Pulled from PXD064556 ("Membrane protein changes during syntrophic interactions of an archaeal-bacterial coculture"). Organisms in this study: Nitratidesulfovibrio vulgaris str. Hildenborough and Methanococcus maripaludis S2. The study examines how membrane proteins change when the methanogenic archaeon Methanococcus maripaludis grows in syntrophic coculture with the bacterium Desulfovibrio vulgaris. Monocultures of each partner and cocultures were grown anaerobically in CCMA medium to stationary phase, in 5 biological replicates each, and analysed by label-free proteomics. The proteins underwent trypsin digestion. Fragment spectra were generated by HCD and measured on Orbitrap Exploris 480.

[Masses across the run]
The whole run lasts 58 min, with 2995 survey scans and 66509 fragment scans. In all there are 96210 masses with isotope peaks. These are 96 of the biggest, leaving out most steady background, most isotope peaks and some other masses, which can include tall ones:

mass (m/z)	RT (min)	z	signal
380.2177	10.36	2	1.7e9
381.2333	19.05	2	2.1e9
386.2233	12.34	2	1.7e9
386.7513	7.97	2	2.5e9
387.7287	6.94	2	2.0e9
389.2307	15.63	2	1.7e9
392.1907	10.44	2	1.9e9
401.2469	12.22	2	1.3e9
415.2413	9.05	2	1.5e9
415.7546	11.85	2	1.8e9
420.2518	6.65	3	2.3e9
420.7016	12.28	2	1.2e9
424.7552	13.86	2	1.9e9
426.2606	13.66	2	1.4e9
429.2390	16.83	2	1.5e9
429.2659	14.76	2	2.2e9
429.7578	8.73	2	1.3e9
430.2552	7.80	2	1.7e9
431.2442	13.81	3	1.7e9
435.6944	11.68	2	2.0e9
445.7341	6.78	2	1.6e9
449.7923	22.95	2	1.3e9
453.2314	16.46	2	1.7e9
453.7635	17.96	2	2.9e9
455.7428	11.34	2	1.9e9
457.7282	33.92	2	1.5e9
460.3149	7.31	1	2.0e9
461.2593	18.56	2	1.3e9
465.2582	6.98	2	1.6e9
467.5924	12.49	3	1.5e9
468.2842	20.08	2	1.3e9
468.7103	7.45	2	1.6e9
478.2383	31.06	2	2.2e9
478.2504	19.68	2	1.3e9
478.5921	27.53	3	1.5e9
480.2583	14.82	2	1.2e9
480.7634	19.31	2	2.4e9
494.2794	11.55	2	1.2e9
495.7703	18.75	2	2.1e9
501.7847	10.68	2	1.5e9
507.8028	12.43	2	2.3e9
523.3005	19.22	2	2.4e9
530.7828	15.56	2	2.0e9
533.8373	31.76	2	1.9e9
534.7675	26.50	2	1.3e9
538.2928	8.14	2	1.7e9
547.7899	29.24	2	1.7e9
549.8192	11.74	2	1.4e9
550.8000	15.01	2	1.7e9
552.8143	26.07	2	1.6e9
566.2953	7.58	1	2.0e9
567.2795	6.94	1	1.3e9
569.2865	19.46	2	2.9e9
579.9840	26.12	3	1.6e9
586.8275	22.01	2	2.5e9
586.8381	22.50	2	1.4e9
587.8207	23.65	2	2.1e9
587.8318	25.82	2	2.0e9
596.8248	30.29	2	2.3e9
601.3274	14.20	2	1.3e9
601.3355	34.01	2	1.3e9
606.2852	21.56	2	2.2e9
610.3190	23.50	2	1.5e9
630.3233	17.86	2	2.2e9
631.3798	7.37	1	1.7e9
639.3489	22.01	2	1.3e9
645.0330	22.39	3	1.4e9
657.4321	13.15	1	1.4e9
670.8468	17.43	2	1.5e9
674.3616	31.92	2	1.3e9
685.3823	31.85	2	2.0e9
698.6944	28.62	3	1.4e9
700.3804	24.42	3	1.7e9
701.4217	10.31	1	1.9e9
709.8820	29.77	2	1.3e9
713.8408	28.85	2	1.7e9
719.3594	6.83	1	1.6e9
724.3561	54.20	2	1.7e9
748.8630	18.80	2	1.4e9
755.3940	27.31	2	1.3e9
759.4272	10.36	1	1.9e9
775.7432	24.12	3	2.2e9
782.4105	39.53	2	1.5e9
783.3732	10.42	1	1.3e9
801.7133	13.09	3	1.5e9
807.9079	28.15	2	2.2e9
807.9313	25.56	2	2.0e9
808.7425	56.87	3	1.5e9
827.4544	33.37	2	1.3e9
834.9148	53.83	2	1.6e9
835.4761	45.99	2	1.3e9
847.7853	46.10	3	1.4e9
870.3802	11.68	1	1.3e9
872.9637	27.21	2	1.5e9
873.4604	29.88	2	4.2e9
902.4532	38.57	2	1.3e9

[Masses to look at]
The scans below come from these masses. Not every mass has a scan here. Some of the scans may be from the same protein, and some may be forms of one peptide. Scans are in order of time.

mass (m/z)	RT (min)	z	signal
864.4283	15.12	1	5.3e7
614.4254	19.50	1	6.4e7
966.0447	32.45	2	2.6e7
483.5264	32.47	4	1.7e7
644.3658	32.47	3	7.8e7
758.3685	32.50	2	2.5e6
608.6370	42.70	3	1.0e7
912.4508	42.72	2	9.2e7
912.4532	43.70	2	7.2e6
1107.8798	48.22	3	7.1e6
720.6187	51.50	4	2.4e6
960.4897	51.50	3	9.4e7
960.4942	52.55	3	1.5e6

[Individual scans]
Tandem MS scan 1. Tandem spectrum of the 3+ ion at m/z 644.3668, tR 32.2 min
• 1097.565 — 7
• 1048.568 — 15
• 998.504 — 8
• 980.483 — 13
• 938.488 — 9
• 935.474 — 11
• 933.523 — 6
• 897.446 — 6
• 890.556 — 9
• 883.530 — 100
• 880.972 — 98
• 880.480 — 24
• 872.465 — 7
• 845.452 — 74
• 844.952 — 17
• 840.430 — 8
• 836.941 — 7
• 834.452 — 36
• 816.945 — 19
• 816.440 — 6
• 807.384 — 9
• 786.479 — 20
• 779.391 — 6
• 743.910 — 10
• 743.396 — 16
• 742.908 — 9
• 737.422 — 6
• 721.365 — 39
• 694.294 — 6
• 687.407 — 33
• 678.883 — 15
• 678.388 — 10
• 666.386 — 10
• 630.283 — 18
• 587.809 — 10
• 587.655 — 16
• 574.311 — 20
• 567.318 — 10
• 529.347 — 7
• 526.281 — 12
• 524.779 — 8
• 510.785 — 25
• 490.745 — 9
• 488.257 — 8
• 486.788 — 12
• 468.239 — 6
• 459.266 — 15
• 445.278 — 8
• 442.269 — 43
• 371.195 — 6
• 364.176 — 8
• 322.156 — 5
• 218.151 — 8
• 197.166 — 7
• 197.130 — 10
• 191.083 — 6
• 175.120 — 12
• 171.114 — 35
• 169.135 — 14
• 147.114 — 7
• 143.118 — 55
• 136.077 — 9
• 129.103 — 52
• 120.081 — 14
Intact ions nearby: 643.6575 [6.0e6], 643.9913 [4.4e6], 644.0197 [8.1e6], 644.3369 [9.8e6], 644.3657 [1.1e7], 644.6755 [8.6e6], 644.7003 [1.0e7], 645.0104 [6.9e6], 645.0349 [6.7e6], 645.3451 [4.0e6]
First choice: KISTMKDMLPVLEQVAK, probability 99%
Fragment annotation:
m/z 129.103: y_1-H2O
m/z 147.114: y_1
m/z 218.151: y_2
m/z 371.195: LEQ internal
m/z 442.269: y_8²⁺
m/z 445.278: y_4
m/z 468.239: b_8²⁺
m/z 488.257: KDML internal
m/z 524.779: b_9²⁺
m/z 567.318: PVLEQ internal
m/z 666.386: PVLEQV internal
m/z 687.407: y_6
m/z 742.908: y_13-NH3²⁺
m/z 743.910: b_13²⁺
m/z 786.479: y_7
m/z 836.941: y_15-NH3²⁺
m/z 845.452: y_15²⁺
m/z 883.530: y_8
m/z 935.474: b_8
m/z 1048.568: b_9
Probably mixed in: GRDETAPLGTVIFDNAVR/3 at m/z 644.34, with y_1 175.120, y_4 459.266, b_6 630.283, y_6 721.365, y_7 834.452, b_8 840.430, b_9 897.446, y_8 933.523, b_11 1097.565

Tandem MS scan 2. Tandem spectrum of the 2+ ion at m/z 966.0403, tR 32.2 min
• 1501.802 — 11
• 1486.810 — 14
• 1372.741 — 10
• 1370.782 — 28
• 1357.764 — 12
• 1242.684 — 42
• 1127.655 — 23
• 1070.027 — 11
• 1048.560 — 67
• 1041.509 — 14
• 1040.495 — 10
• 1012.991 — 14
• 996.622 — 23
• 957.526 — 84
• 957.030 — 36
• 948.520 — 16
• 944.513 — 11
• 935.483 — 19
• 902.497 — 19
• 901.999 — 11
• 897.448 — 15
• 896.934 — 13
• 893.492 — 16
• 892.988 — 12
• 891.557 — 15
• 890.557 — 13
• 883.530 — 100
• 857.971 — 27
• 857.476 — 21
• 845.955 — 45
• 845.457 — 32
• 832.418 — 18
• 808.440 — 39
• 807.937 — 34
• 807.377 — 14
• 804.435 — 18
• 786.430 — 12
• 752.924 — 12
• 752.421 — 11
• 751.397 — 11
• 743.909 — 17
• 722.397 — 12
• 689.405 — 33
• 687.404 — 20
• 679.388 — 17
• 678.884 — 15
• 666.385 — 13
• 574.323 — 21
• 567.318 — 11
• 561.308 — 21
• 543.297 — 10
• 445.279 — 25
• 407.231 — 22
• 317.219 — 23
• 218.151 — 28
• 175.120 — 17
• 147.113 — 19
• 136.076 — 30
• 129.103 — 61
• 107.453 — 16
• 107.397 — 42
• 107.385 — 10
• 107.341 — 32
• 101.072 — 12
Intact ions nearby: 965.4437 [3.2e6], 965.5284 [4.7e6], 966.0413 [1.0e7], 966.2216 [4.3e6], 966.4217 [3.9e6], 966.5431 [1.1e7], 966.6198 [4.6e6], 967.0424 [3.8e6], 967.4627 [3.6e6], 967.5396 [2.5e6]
Same neutral mass as scan 1, in a different charge state and at about the same time. Shared peaks include that scan's b_9, b_13²⁺, y_1, y_2, y_4, y_6, y_8 and y_15²⁺.
First choice: KISTMKDMLPVLEQVAK, probability 99%
Fragment annotation:
m/z 101.072: imm Q
m/z 129.103: y_1-H2O
m/z 147.113: y_1
m/z 218.151: y_2
m/z 317.219: y_3
m/z 445.279: y_4
m/z 543.297: b_5-H2O
m/z 561.308: b_5
m/z 567.318: PVLEQ internal
m/z 574.323: y_5
m/z 666.385: PVLEQV internal
m/z 679.388: b_12²⁺
m/z 687.404: y_6
m/z 689.405: b_6
m/z 743.909: b_13²⁺
m/z 786.430: b_7-H2O
m/z 804.435: b_7
m/z 807.937: b_14²⁺
m/z 808.440: b_14²⁺+i
m/z 845.457: y_15²⁺
m/z 845.955: y_15²⁺+i
m/z 857.476: b_15²⁺
m/z 857.971: b_15²⁺+i
m/z 883.530: y_8
m/z 892.988: b_16²⁺
m/z 893.492: y_16-NH3²⁺
m/z 901.999: y_16²⁺
m/z 902.497: y_16²⁺+i
m/z 935.483: b_8
m/z 957.030: precursor-H2O²⁺
m/z 957.526: precursor-NH3²⁺
m/z 996.622: y_9
m/z 1048.560: b_9
m/z 1127.655: y_10
m/z 1242.684: y_11
m/z 1357.764: b_12
m/z 1370.782: y_12
m/z 1486.810: b_13
m/z 1501.802: y_13

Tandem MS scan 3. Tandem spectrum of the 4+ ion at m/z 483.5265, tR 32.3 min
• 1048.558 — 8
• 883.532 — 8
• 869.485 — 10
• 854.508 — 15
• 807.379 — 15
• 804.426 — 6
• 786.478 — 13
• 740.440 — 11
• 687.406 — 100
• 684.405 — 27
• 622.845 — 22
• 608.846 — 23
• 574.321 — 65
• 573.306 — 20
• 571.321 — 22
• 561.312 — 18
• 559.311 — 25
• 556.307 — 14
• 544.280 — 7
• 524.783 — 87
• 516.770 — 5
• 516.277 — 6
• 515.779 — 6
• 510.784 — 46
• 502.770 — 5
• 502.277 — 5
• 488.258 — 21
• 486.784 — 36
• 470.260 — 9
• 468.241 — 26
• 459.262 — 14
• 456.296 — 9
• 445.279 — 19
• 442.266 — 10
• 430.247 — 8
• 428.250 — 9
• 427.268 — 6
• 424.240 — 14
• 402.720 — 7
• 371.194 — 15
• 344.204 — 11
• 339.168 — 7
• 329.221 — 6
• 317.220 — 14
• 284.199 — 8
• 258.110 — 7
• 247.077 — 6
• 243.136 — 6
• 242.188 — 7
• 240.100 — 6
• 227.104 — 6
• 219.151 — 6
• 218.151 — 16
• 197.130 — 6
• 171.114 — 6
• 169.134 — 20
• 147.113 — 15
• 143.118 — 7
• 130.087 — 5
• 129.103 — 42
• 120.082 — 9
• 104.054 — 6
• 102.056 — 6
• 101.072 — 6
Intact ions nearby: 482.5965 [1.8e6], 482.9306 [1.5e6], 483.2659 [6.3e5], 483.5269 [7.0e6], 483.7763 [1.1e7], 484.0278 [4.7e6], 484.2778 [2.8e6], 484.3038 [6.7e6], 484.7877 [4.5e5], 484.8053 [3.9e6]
The same neutral mass as scan 1, at another charge and at about the same time. Shared peaks include scan 1's b_9²⁺, y_1, y_2, y_4, y_6, y_7, y_8 and y_8²⁺.
First choice: KISTMKDMLPVLEQVAK, probability 99%
Fragment annotation:
m/z 101.072: imm Q
m/z 102.056: imm E
m/z 104.054: imm M
m/z 129.103: y_1-H2O
m/z 130.087: y_1-NH3
m/z 147.113: y_1
m/z 169.134: PV-CO internal
m/z 197.130: PV internal
m/z 218.151: y_2
m/z 240.100: EQ-H2O internal
m/z 242.188: b_2
m/z 243.136: LE internal
m/z 247.077: DM internal
m/z 258.110: EQ internal
m/z 317.220: y_3
m/z 329.221: b_3
m/z 344.204: y_6²⁺
m/z 371.194: LEQ internal
m/z 402.720: b_7²⁺
m/z 427.268: y_4-H2O
m/z 428.250: y_4-NH3
m/z 442.266: y_8²⁺
m/z 445.279: y_4
m/z 468.241: b_8²⁺
m/z 470.260: VLEQ internal
m/z 488.258: KDML internal
m/z 515.779: b_9-H2O²⁺
m/z 516.277: b_9-NH3²⁺
m/z 524.783: b_9²⁺
m/z 544.280: b_5-NH3
m/z 556.307: y_5-H2O
m/z 561.312: b_5
m/z 573.306: b_10²⁺
m/z 574.321: y_5
m/z 622.845: b_11²⁺
m/z 687.406: y_6
m/z 786.478: y_7
m/z 804.426: b_7
m/z 883.532: y_8
m/z 1048.558: b_9
Probably mixed in: LGIIDALPR/2 at m/z 484.30, with b_2 171.114, b_3 284.199, y_4 456.296, y_5 571.321, y_6 684.405, y_8 854.508

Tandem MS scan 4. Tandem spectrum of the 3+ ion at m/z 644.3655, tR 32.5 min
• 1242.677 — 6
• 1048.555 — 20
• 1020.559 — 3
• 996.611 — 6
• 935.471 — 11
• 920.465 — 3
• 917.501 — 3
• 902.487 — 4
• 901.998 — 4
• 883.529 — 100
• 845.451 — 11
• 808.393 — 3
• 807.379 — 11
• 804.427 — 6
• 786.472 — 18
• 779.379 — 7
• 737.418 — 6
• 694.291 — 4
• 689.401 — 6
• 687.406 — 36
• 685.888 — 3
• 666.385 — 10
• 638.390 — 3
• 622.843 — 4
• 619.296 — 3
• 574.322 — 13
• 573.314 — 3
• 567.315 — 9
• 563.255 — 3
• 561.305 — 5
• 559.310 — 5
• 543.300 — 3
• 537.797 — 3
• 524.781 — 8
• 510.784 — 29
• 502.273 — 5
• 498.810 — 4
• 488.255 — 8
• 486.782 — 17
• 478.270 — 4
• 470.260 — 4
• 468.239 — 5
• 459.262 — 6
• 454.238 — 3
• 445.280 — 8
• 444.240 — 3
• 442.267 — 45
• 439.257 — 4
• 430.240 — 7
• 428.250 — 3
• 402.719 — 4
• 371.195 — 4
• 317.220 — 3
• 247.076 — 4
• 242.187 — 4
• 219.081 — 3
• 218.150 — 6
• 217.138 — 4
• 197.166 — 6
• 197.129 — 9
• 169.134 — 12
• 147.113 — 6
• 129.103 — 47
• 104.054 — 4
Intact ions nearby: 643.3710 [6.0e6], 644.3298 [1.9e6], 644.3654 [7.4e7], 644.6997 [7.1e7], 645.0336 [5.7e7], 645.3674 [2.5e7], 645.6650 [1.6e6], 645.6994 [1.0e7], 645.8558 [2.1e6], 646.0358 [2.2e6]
The same neutral mass as scan 3, in a different charge state and at about the same time. Shared peaks include scan 3's y_2, y_3, y_4, y_5, y_6, y_7, y_8 and y_8²⁺.
First choice: KISTMKDMLPVLEQVAK, probability 99%
Fragment annotation:
m/z 104.054: imm M
m/z 129.103: y_1-H2O
m/z 147.113: y_1
m/z 169.134: PV-CO internal
m/z 197.129: PV internal
m/z 218.150: y_2
m/z 219.081: DM-CO internal
m/z 242.187: b_2
m/z 247.076: DM internal
m/z 317.220: y_3
m/z 371.195: LEQ internal
m/z 402.719: b_7²⁺
m/z 428.250: y_4-NH3
m/z 439.257: PVLE internal
m/z 442.267: y_8²⁺
m/z 445.280: y_4
m/z 468.239: b_8²⁺
m/z 470.260: VLEQ internal
m/z 488.255: KDML internal
m/z 498.810: y_9²⁺
m/z 524.781: b_9²⁺
m/z 543.300: b_5-H2O
m/z 561.305: b_5
m/z 567.315: PVLEQ internal
m/z 573.314: b_10²⁺
m/z 574.322: y_5
m/z 622.843: b_11²⁺
m/z 666.385: PVLEQV internal
m/z 685.888: y_12²⁺
m/z 687.406: y_6
m/z 689.401: b_6
m/z 786.472: y_7
m/z 804.427: b_7
m/z 845.451: y_15²⁺
m/z 883.529: y_8
m/z 901.998: y_16²⁺
m/z 935.471: b_8
m/z 996.611: y_9
m/z 1020.559: a_9
m/z 1048.555: b_9
m/z 1242.677: y_11

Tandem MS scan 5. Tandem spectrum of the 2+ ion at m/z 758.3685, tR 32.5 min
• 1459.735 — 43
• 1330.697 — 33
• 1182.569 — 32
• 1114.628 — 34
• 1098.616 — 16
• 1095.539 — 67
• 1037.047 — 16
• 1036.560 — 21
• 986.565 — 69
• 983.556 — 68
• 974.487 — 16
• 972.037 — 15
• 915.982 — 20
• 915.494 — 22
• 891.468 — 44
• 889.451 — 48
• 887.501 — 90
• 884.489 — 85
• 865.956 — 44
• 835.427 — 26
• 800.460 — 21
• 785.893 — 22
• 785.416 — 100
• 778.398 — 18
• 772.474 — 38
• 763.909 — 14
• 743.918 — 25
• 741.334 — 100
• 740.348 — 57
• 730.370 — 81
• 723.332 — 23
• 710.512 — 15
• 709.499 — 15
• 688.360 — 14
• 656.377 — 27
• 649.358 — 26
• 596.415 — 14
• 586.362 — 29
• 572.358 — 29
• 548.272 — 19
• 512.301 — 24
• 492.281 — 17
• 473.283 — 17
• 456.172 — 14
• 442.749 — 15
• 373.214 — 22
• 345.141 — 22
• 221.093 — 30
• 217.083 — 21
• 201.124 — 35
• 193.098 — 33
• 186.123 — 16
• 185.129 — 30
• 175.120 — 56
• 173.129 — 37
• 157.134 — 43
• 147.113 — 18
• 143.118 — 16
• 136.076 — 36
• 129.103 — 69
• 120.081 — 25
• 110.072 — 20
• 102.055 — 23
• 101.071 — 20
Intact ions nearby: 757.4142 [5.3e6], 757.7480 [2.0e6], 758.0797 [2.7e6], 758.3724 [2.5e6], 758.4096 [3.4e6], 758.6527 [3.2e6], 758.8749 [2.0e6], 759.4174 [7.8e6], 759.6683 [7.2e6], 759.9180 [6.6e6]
First choice: GYLSPYFVTDPEK, probability 90%
Fragment annotation:
m/z 102.055: imm E
m/z 120.081: imm F
m/z 129.103: y_1-H2O
m/z 136.076: imm Y
m/z 147.113: y_1
m/z 193.098: a_2
m/z 221.093: b_2
m/z 373.214: y_3
m/z 548.272: y_9²⁺
m/z 688.360: y_6
m/z 835.427: y_7
m/z 1095.539: y_9
m/z 1182.569: y_10
Probably mixed in: AISEQVDSIVQAVR/2 at m/z 757.92, with y_1 175.120, b_2 185.129, y_4 473.283, y_7 772.474, y_8 887.501, y_9 986.565, y_10 1114.628, y_12 1330.697

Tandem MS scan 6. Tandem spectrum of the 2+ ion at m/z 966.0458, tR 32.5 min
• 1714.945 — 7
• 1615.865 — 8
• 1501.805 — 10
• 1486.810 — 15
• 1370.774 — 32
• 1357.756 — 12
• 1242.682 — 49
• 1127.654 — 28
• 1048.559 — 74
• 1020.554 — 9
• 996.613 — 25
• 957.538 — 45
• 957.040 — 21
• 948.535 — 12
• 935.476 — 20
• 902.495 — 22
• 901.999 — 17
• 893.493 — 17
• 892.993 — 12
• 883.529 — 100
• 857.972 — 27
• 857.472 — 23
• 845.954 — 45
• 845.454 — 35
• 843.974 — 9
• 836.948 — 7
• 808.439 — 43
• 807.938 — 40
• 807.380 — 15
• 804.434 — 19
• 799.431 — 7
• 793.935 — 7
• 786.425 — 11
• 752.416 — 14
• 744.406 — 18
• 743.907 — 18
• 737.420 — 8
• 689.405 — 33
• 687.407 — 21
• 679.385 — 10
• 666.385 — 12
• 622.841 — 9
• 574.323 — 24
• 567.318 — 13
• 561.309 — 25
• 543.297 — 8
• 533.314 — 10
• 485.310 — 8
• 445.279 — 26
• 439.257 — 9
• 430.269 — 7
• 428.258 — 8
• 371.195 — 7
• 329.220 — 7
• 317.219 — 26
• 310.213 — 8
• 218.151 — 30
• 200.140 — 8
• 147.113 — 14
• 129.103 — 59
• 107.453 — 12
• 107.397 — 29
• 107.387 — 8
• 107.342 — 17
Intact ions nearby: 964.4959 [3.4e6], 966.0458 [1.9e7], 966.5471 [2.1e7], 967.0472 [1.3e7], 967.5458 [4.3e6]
The same neutral mass as scan 3, at another charge and at about the same time. Recurring here: that scan's b_11²⁺, y_1, y_2, y_3, y_4, y_5, y_6 and y_8.
First choice: KISTMKDMLPVLEQVAK, probability 99%
Fragment annotation:
m/z 129.103: y_1-H2O
m/z 147.113: y_1
m/z 200.140: y_2-H2O
m/z 218.151: y_2
m/z 310.213: LPV internal
m/z 317.219: y_3
m/z 329.220: b_3
m/z 371.195: LEQ internal
m/z 430.269: b_4
m/z 439.257: PVLE internal
m/z 445.279: y_4
m/z 533.314: a_5
m/z 543.297: b_5-H2O
m/z 561.309: b_5
m/z 567.318: PVLEQ internal
m/z 574.323: y_5
m/z 622.841: b_11²⁺
m/z 666.385: PVLEQV internal
m/z 679.385: b_12²⁺
m/z 687.407: y_6
m/z 689.405: b_6
m/z 743.907: b_13²⁺
m/z 744.406: b_13²⁺+i
m/z 786.425: b_7-H2O
m/z 799.431: b_14-NH3²⁺
m/z 804.434: b_7
m/z 807.938: b_14²⁺
m/z 808.439: b_14²⁺+i
m/z 836.948: y_15-NH3²⁺
m/z 845.454: y_15²⁺
m/z 845.954: y_15²⁺+i
m/z 857.472: b_15²⁺
m/z 857.972: b_15²⁺+i
m/z 883.529: y_8
m/z 892.993: b_16²⁺
m/z 893.493: b_16²⁺+i
m/z 901.999: y_16²⁺
m/z 902.495: y_16²⁺+i
m/z 935.476: b_8
m/z 957.040: precursor-H2O²⁺
m/z 957.538: precursor-NH3²⁺
m/z 996.613: y_9
m/z 1048.559: b_9
m/z 1127.654: y_10
m/z 1242.682: y_11
m/z 1357.756: b_12
m/z 1370.774: y_12
m/z 1486.810: b_13

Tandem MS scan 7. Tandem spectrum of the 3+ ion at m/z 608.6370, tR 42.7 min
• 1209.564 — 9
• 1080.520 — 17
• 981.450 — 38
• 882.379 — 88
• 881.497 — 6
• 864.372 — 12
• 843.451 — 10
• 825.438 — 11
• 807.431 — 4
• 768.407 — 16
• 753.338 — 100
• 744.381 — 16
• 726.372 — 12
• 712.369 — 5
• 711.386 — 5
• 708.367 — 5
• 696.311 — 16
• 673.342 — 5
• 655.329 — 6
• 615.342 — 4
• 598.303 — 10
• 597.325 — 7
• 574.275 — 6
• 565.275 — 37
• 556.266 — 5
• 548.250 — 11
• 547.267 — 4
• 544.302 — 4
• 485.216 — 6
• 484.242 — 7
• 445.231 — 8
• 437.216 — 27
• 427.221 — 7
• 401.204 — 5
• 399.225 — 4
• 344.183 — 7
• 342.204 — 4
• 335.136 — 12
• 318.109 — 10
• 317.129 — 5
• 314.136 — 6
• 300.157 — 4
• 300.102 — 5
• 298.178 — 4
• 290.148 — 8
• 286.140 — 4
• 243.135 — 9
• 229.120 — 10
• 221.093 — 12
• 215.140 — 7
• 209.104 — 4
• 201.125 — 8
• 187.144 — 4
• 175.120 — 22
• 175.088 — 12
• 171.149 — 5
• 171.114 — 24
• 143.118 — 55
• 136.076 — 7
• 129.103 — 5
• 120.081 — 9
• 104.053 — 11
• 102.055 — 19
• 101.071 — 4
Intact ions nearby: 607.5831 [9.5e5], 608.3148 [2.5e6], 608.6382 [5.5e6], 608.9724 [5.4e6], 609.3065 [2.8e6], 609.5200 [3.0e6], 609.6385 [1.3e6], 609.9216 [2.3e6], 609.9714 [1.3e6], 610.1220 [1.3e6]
First choice: GLETTLEVVEGMQFDR, probability 99%
Fragment annotation:
m/z 101.071: imm Q
m/z 102.055: imm E
m/z 104.053: imm M
m/z 120.081: imm F
m/z 143.118: a_2
m/z 171.114: b_2
m/z 175.120: y_1
m/z 187.144: TL-CO internal
m/z 201.125: EV-CO internal
m/z 215.140: TL internal
m/z 229.120: EV internal
m/z 243.135: LE internal
m/z 286.140: VEG internal
m/z 290.148: y_2
m/z 300.157: b_3
m/z 317.129: GMQ internal
m/z 342.204: LEV internal
m/z 344.183: LET internal
m/z 401.204: b_4
m/z 437.216: y_3
m/z 445.231: LETT internal
m/z 484.242: b_5-H2O
m/z 547.267: y_4-H2O
m/z 548.250: y_4-NH3
m/z 565.275: y_4
m/z 597.325: b_6-H2O
m/z 615.342: b_6
m/z 696.311: y_5
m/z 726.372: b_7-H2O
m/z 744.381: b_7
m/z 753.338: y_6
m/z 825.438: b_8-H2O
m/z 843.451: b_8
m/z 864.372: y_7-H2O
m/z 882.379: y_7
m/z 981.450: y_8
m/z 1080.520: y_9
m/z 1209.564: y_10

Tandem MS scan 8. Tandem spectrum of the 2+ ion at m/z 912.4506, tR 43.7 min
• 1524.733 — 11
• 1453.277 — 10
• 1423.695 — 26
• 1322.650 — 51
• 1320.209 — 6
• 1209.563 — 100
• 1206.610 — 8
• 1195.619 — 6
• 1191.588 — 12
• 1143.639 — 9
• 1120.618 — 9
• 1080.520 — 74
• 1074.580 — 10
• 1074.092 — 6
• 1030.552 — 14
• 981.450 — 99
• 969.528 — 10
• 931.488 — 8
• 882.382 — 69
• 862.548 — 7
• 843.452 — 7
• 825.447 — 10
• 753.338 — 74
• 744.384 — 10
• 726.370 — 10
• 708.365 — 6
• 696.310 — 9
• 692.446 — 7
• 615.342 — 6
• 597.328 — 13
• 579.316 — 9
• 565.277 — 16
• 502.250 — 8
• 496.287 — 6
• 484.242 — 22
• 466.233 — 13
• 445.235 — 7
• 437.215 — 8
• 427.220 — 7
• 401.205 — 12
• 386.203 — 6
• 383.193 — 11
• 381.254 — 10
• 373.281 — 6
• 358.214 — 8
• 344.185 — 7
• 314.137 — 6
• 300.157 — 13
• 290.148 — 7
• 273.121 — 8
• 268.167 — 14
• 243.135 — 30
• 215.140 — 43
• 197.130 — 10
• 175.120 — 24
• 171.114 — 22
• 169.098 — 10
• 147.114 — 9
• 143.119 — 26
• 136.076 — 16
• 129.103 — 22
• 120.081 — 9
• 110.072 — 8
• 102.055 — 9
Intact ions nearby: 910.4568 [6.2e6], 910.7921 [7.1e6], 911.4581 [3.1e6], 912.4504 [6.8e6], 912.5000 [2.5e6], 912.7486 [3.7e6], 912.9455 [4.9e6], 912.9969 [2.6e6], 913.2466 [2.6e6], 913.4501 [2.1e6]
Same neutral mass as scan 7, in a different charge state. Recurring here: that scan's y_3, y_4, y_5, y_6, y_7, y_8, y_9 and y_10.
First choice: GLETTLEVVEGMQFDR, probability 99%
Fragment annotation:
m/z 102.055: imm E
m/z 120.081: imm F
m/z 143.119: a_2
m/z 171.114: b_2
m/z 175.120: y_1
m/z 197.130: TL-H2O internal
m/z 215.140: TL internal
m/z 243.135: LE internal
m/z 273.121: y_2-NH3
m/z 290.148: y_2
m/z 300.157: b_3
m/z 344.185: LET internal
m/z 383.193: b_4-H2O
m/z 401.205: b_4
m/z 437.215: y_3
m/z 484.242: b_5-H2O
m/z 502.250: b_5
m/z 565.277: y_4
m/z 597.328: b_6-H2O
m/z 615.342: b_6
m/z 696.310: y_5
m/z 726.370: b_7-H2O
m/z 744.384: b_7
m/z 753.338: y_6
m/z 825.447: b_8-H2O
m/z 843.452: b_8
m/z 882.382: y_7
m/z 981.450: y_8
m/z 1080.520: y_9
m/z 1209.563: y_10
m/z 1322.650: y_11
m/z 1423.695: y_12
m/z 1524.733: y_13

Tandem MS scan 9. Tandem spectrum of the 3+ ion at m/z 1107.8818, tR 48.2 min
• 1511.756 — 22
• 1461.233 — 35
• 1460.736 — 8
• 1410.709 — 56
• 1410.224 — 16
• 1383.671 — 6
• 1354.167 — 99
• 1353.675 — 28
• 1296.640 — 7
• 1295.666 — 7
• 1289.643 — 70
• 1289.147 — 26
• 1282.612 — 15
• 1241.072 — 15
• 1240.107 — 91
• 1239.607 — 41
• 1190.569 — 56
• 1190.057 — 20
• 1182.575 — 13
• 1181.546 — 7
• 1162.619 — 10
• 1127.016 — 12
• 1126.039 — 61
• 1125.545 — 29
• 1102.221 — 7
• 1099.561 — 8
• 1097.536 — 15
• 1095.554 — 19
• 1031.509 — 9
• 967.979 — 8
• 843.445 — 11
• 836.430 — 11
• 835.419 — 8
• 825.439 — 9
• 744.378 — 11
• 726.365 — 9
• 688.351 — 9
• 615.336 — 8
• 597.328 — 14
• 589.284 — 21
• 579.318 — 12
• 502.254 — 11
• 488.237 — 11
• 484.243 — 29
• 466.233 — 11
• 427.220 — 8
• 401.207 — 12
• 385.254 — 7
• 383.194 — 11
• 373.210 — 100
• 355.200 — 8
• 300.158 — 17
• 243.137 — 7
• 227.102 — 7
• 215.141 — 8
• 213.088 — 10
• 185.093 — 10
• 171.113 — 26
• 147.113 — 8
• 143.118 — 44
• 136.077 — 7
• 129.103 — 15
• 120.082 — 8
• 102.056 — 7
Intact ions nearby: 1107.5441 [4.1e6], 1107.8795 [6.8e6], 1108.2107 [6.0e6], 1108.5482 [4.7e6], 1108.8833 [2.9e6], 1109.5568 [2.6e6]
First choice: GLETTLEVVEGMQFDRGYLSPYFVTDPEK selected as M+1, probability 99%
Fragment annotation:
m/z 102.056: imm E
m/z 120.082: imm F
m/z 129.103: y_1-H2O
m/z 136.077: imm Y
m/z 143.118: a_2
m/z 147.113: y_1
m/z 171.113: b_2
m/z 185.093: SP internal
m/z 213.088: DP internal
m/z 215.141: TL internal
m/z 227.102: PE internal
m/z 243.137: LE internal
m/z 300.158: b_3
m/z 355.200: y_3-H2O
m/z 373.210: y_3
m/z 383.194: b_4-H2O
m/z 401.207: b_4
m/z 484.243: b_5-H2O
m/z 488.237: y_4
m/z 502.254: b_5
m/z 589.284: y_5
m/z 597.328: b_6-H2O
m/z 615.336: b_6
m/z 688.351: y_6
m/z 726.365: b_7-H2O
m/z 744.378: b_7
m/z 825.439: b_8-H2O
m/z 835.419: y_7
m/z 836.430: y_14²⁺
m/z 843.445: b_8
m/z 1031.509: y_17²⁺
m/z 1095.554: y_9
m/z 1125.545: y_19²⁺
m/z 1126.039: y_19²⁺+i
m/z 1181.546: y_20-NH3²⁺
m/z 1182.575: y_10
m/z 1190.057: y_20²⁺
m/z 1190.569: y_20²⁺+i
m/z 1239.607: y_21²⁺
m/z 1240.107: y_21²⁺+i
m/z 1289.147: y_22²⁺
m/z 1289.643: y_22²⁺+i
m/z 1295.666: y_11
m/z 1353.675: y_23²⁺
m/z 1354.167: y_23²⁺+i
m/z 1460.736: y_25²⁺
m/z 1461.233: y_25²⁺+i

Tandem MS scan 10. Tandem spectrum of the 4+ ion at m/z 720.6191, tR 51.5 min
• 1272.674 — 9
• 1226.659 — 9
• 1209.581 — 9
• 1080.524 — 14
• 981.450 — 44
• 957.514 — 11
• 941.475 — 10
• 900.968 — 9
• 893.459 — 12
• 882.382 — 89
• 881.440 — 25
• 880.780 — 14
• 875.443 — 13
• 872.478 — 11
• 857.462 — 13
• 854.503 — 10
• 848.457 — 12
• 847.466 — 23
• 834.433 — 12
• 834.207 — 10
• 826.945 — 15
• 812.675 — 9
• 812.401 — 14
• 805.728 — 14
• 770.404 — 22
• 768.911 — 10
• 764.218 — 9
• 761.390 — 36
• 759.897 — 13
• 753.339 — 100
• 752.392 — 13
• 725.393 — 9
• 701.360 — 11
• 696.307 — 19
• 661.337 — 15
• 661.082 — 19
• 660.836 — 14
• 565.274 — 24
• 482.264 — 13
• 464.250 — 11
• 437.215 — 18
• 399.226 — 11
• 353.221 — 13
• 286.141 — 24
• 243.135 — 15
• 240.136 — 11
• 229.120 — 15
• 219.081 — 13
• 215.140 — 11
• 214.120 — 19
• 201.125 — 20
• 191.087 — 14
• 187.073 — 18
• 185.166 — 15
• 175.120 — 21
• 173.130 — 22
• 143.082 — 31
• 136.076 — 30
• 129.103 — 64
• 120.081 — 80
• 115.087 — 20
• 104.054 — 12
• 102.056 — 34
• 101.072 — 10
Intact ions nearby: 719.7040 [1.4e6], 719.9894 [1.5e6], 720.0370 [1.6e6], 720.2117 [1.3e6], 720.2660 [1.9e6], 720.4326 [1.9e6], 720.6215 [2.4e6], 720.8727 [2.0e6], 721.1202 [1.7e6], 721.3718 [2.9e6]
Against scan 7, this peptide measures about 1055.56 Da heavier. The peaks in common include that scan's y_1, y_3, y_4, y_5, y_6, y_7, y_8 and y_9. Moved by the same mass: that scan's b_2 to 1226.659 (b_12 here).
First choice: EGVITVEEAKGLETTLEVVEGMQFDR, probability 90%
Fragment annotation:
m/z 101.072: imm Q
m/z 102.056: a_1
m/z 104.054: imm M
m/z 120.081: imm F
m/z 173.130: TV-CO internal
m/z 175.120: y_1
m/z 187.073: b_2
m/z 201.125: TV internal
m/z 215.140: IT internal
m/z 229.120: VE internal
m/z 243.135: LE internal
m/z 286.141: b_3
m/z 399.226: b_4
m/z 437.215: y_3
m/z 482.264: b_5-H2O
m/z 565.274: y_4
m/z 696.307: y_5
m/z 753.339: y_6
m/z 770.404: b_15-H2O²⁺
m/z 826.945: b_16-H2O²⁺
m/z 882.382: y_7
m/z 981.450: y_8
m/z 1080.524: y_9
m/z 1226.659: b_12

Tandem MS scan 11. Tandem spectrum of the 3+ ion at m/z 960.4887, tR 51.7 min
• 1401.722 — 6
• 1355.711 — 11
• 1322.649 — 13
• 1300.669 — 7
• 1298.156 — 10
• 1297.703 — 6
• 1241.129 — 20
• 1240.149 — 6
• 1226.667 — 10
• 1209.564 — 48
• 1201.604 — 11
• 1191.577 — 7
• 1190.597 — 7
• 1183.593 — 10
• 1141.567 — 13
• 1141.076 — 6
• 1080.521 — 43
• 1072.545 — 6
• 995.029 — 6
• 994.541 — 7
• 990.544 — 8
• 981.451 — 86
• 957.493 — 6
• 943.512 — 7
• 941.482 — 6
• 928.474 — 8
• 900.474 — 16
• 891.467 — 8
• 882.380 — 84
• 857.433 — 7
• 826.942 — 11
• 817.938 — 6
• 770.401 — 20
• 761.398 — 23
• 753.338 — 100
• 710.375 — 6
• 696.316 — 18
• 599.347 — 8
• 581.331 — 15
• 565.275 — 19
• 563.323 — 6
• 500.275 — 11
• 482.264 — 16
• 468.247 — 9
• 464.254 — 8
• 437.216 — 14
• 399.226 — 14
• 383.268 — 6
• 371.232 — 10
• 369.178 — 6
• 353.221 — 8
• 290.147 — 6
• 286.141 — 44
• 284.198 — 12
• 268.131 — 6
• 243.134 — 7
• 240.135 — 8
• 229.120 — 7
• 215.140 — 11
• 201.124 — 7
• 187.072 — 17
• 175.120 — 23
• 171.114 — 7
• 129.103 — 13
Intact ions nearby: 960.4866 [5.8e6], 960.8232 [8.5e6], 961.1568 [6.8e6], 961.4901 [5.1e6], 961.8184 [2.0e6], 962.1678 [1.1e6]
The same neutral mass as scan 10, in a different charge state and at about the same time. Recurring here: that scan's y_1, y_3, y_4, y_5, y_6, y_7, y_8 and y_9.
First choice: EGVITVEEAKGLETTLEVVEGMQFDR, probability 99%
Fragment annotation:
m/z 171.114: GL internal
m/z 175.120: y_1
m/z 187.072: b_2
m/z 201.124: TV internal
m/z 215.140: IT internal
m/z 229.120: VE internal
m/z 243.134: LE internal
m/z 268.131: b_3-H2O
m/z 286.141: b_3
m/z 290.147: y_2
m/z 371.232: a_4
m/z 399.226: b_4
m/z 437.216: y_3
m/z 482.264: b_5-H2O
m/z 500.275: b_5
m/z 565.275: y_4
m/z 581.331: b_6-H2O
m/z 599.347: b_6
m/z 696.316: y_5
m/z 710.375: b_7-H2O
m/z 753.338: y_6
m/z 770.401: b_15-H2O²⁺
m/z 826.942: b_16-H2O²⁺
m/z 857.433: b_8
m/z 882.380: y_7
m/z 891.467: b_17-H2O²⁺
m/z 900.474: b_17²⁺
m/z 928.474: b_9
m/z 981.451: y_8
m/z 990.544: b_19-H2O²⁺
m/z 1080.521: y_9
m/z 1190.597: y_21²⁺
m/z 1209.564: y_10
m/z 1226.667: b_12
m/z 1241.129: y_22²⁺
m/z 1322.649: y_11
m/z 1355.711: b_13

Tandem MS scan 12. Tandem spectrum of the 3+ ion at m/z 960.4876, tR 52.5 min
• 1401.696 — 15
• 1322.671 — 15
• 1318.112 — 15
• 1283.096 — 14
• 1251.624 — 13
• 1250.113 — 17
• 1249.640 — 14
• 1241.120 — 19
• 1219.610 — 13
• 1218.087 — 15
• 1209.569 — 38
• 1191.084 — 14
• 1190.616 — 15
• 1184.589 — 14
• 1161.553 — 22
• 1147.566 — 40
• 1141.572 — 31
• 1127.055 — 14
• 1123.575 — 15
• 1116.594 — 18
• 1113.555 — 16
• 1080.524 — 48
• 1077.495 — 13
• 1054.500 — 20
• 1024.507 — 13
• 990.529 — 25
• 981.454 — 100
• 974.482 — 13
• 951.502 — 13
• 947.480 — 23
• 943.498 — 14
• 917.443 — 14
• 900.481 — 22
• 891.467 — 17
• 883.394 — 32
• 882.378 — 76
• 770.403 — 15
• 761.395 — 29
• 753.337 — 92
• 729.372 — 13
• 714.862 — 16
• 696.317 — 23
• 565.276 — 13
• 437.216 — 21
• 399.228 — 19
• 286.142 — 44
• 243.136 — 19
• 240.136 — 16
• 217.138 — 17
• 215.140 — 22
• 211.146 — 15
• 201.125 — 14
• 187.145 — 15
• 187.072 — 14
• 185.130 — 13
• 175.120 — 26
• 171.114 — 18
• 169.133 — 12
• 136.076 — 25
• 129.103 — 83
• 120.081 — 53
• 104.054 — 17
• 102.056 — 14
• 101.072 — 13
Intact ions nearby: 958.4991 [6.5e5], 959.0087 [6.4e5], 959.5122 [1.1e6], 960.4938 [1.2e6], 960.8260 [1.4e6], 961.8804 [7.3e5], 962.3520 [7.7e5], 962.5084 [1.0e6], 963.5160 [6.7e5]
The same precursor as scan 11. The peaks in common include scan 11's y_6, y_7, y_8, y_9, y_10, y_11, y_21²⁺ and y_22²⁺.
First choice: EGVITVEEAKGLETTLEVVEGMQFDR, probability 90%
Fragment annotation:
m/z 101.072: imm Q
m/z 102.056: a_1
m/z 104.054: imm M
m/z 120.081: imm F
m/z 171.114: GL internal
m/z 175.120: y_1
m/z 187.072: b_2
m/z 187.145: IT-CO internal
m/z 201.125: TV internal
m/z 215.140: IT internal
m/z 243.136: LE internal
m/z 286.142: b_3
m/z 399.228: b_4
m/z 437.216: y_3
m/z 565.276: y_4
m/z 696.317: y_5
m/z 753.337: y_6
m/z 770.403: b_15-H2O²⁺
m/z 882.378: y_7
m/z 891.467: b_17-H2O²⁺
m/z 900.481: b_17²⁺
m/z 981.454: y_8
m/z 990.529: b_19-H2O²⁺
m/z 1080.524: y_9
m/z 1190.616: y_21²⁺
m/z 1209.569: y_10
m/z 1241.120: y_22²⁺
m/z 1322.671: y_11

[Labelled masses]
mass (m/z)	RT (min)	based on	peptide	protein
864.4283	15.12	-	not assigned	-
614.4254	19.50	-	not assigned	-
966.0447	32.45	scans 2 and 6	KISTMKDMLPVLEQVAK	groEL
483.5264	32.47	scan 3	KISTMKDMLPVLEQVAK	groEL
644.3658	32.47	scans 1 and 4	KISTMKDMLPVLEQVAK	groEL
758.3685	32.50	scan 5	GYLSPYFVTDPEK	groEL
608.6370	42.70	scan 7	GLETTLEVVEGMQFDR	groEL
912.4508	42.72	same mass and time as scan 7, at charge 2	GLETTLEVVEGMQFDR	groEL
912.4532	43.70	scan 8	GLETTLEVVEGMQFDR	groEL
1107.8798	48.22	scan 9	GLETTLEVVEGMQFDRGYLSPYFVTDPEK selected as M+1	groEL
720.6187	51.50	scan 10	EGVITVEEAKGLETTLEVVEGMQFDR	groEL
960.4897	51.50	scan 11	EGVITVEEAKGLETTLEVVEGMQFDR	groEL
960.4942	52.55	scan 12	EGVITVEEAKGLETTLEVVEGMQFDR	groEL

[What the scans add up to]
- Scans 1, 2, 3, 4, 5, 6, 7, 8, 9, 10, 11 and 12: 5 peptides of Chaperonin GroEL (groEL, Q72AL6, Nitratidesulfovibrio vulgaris). These scans cover residues 172-210 and 226-242 of its 547 residues.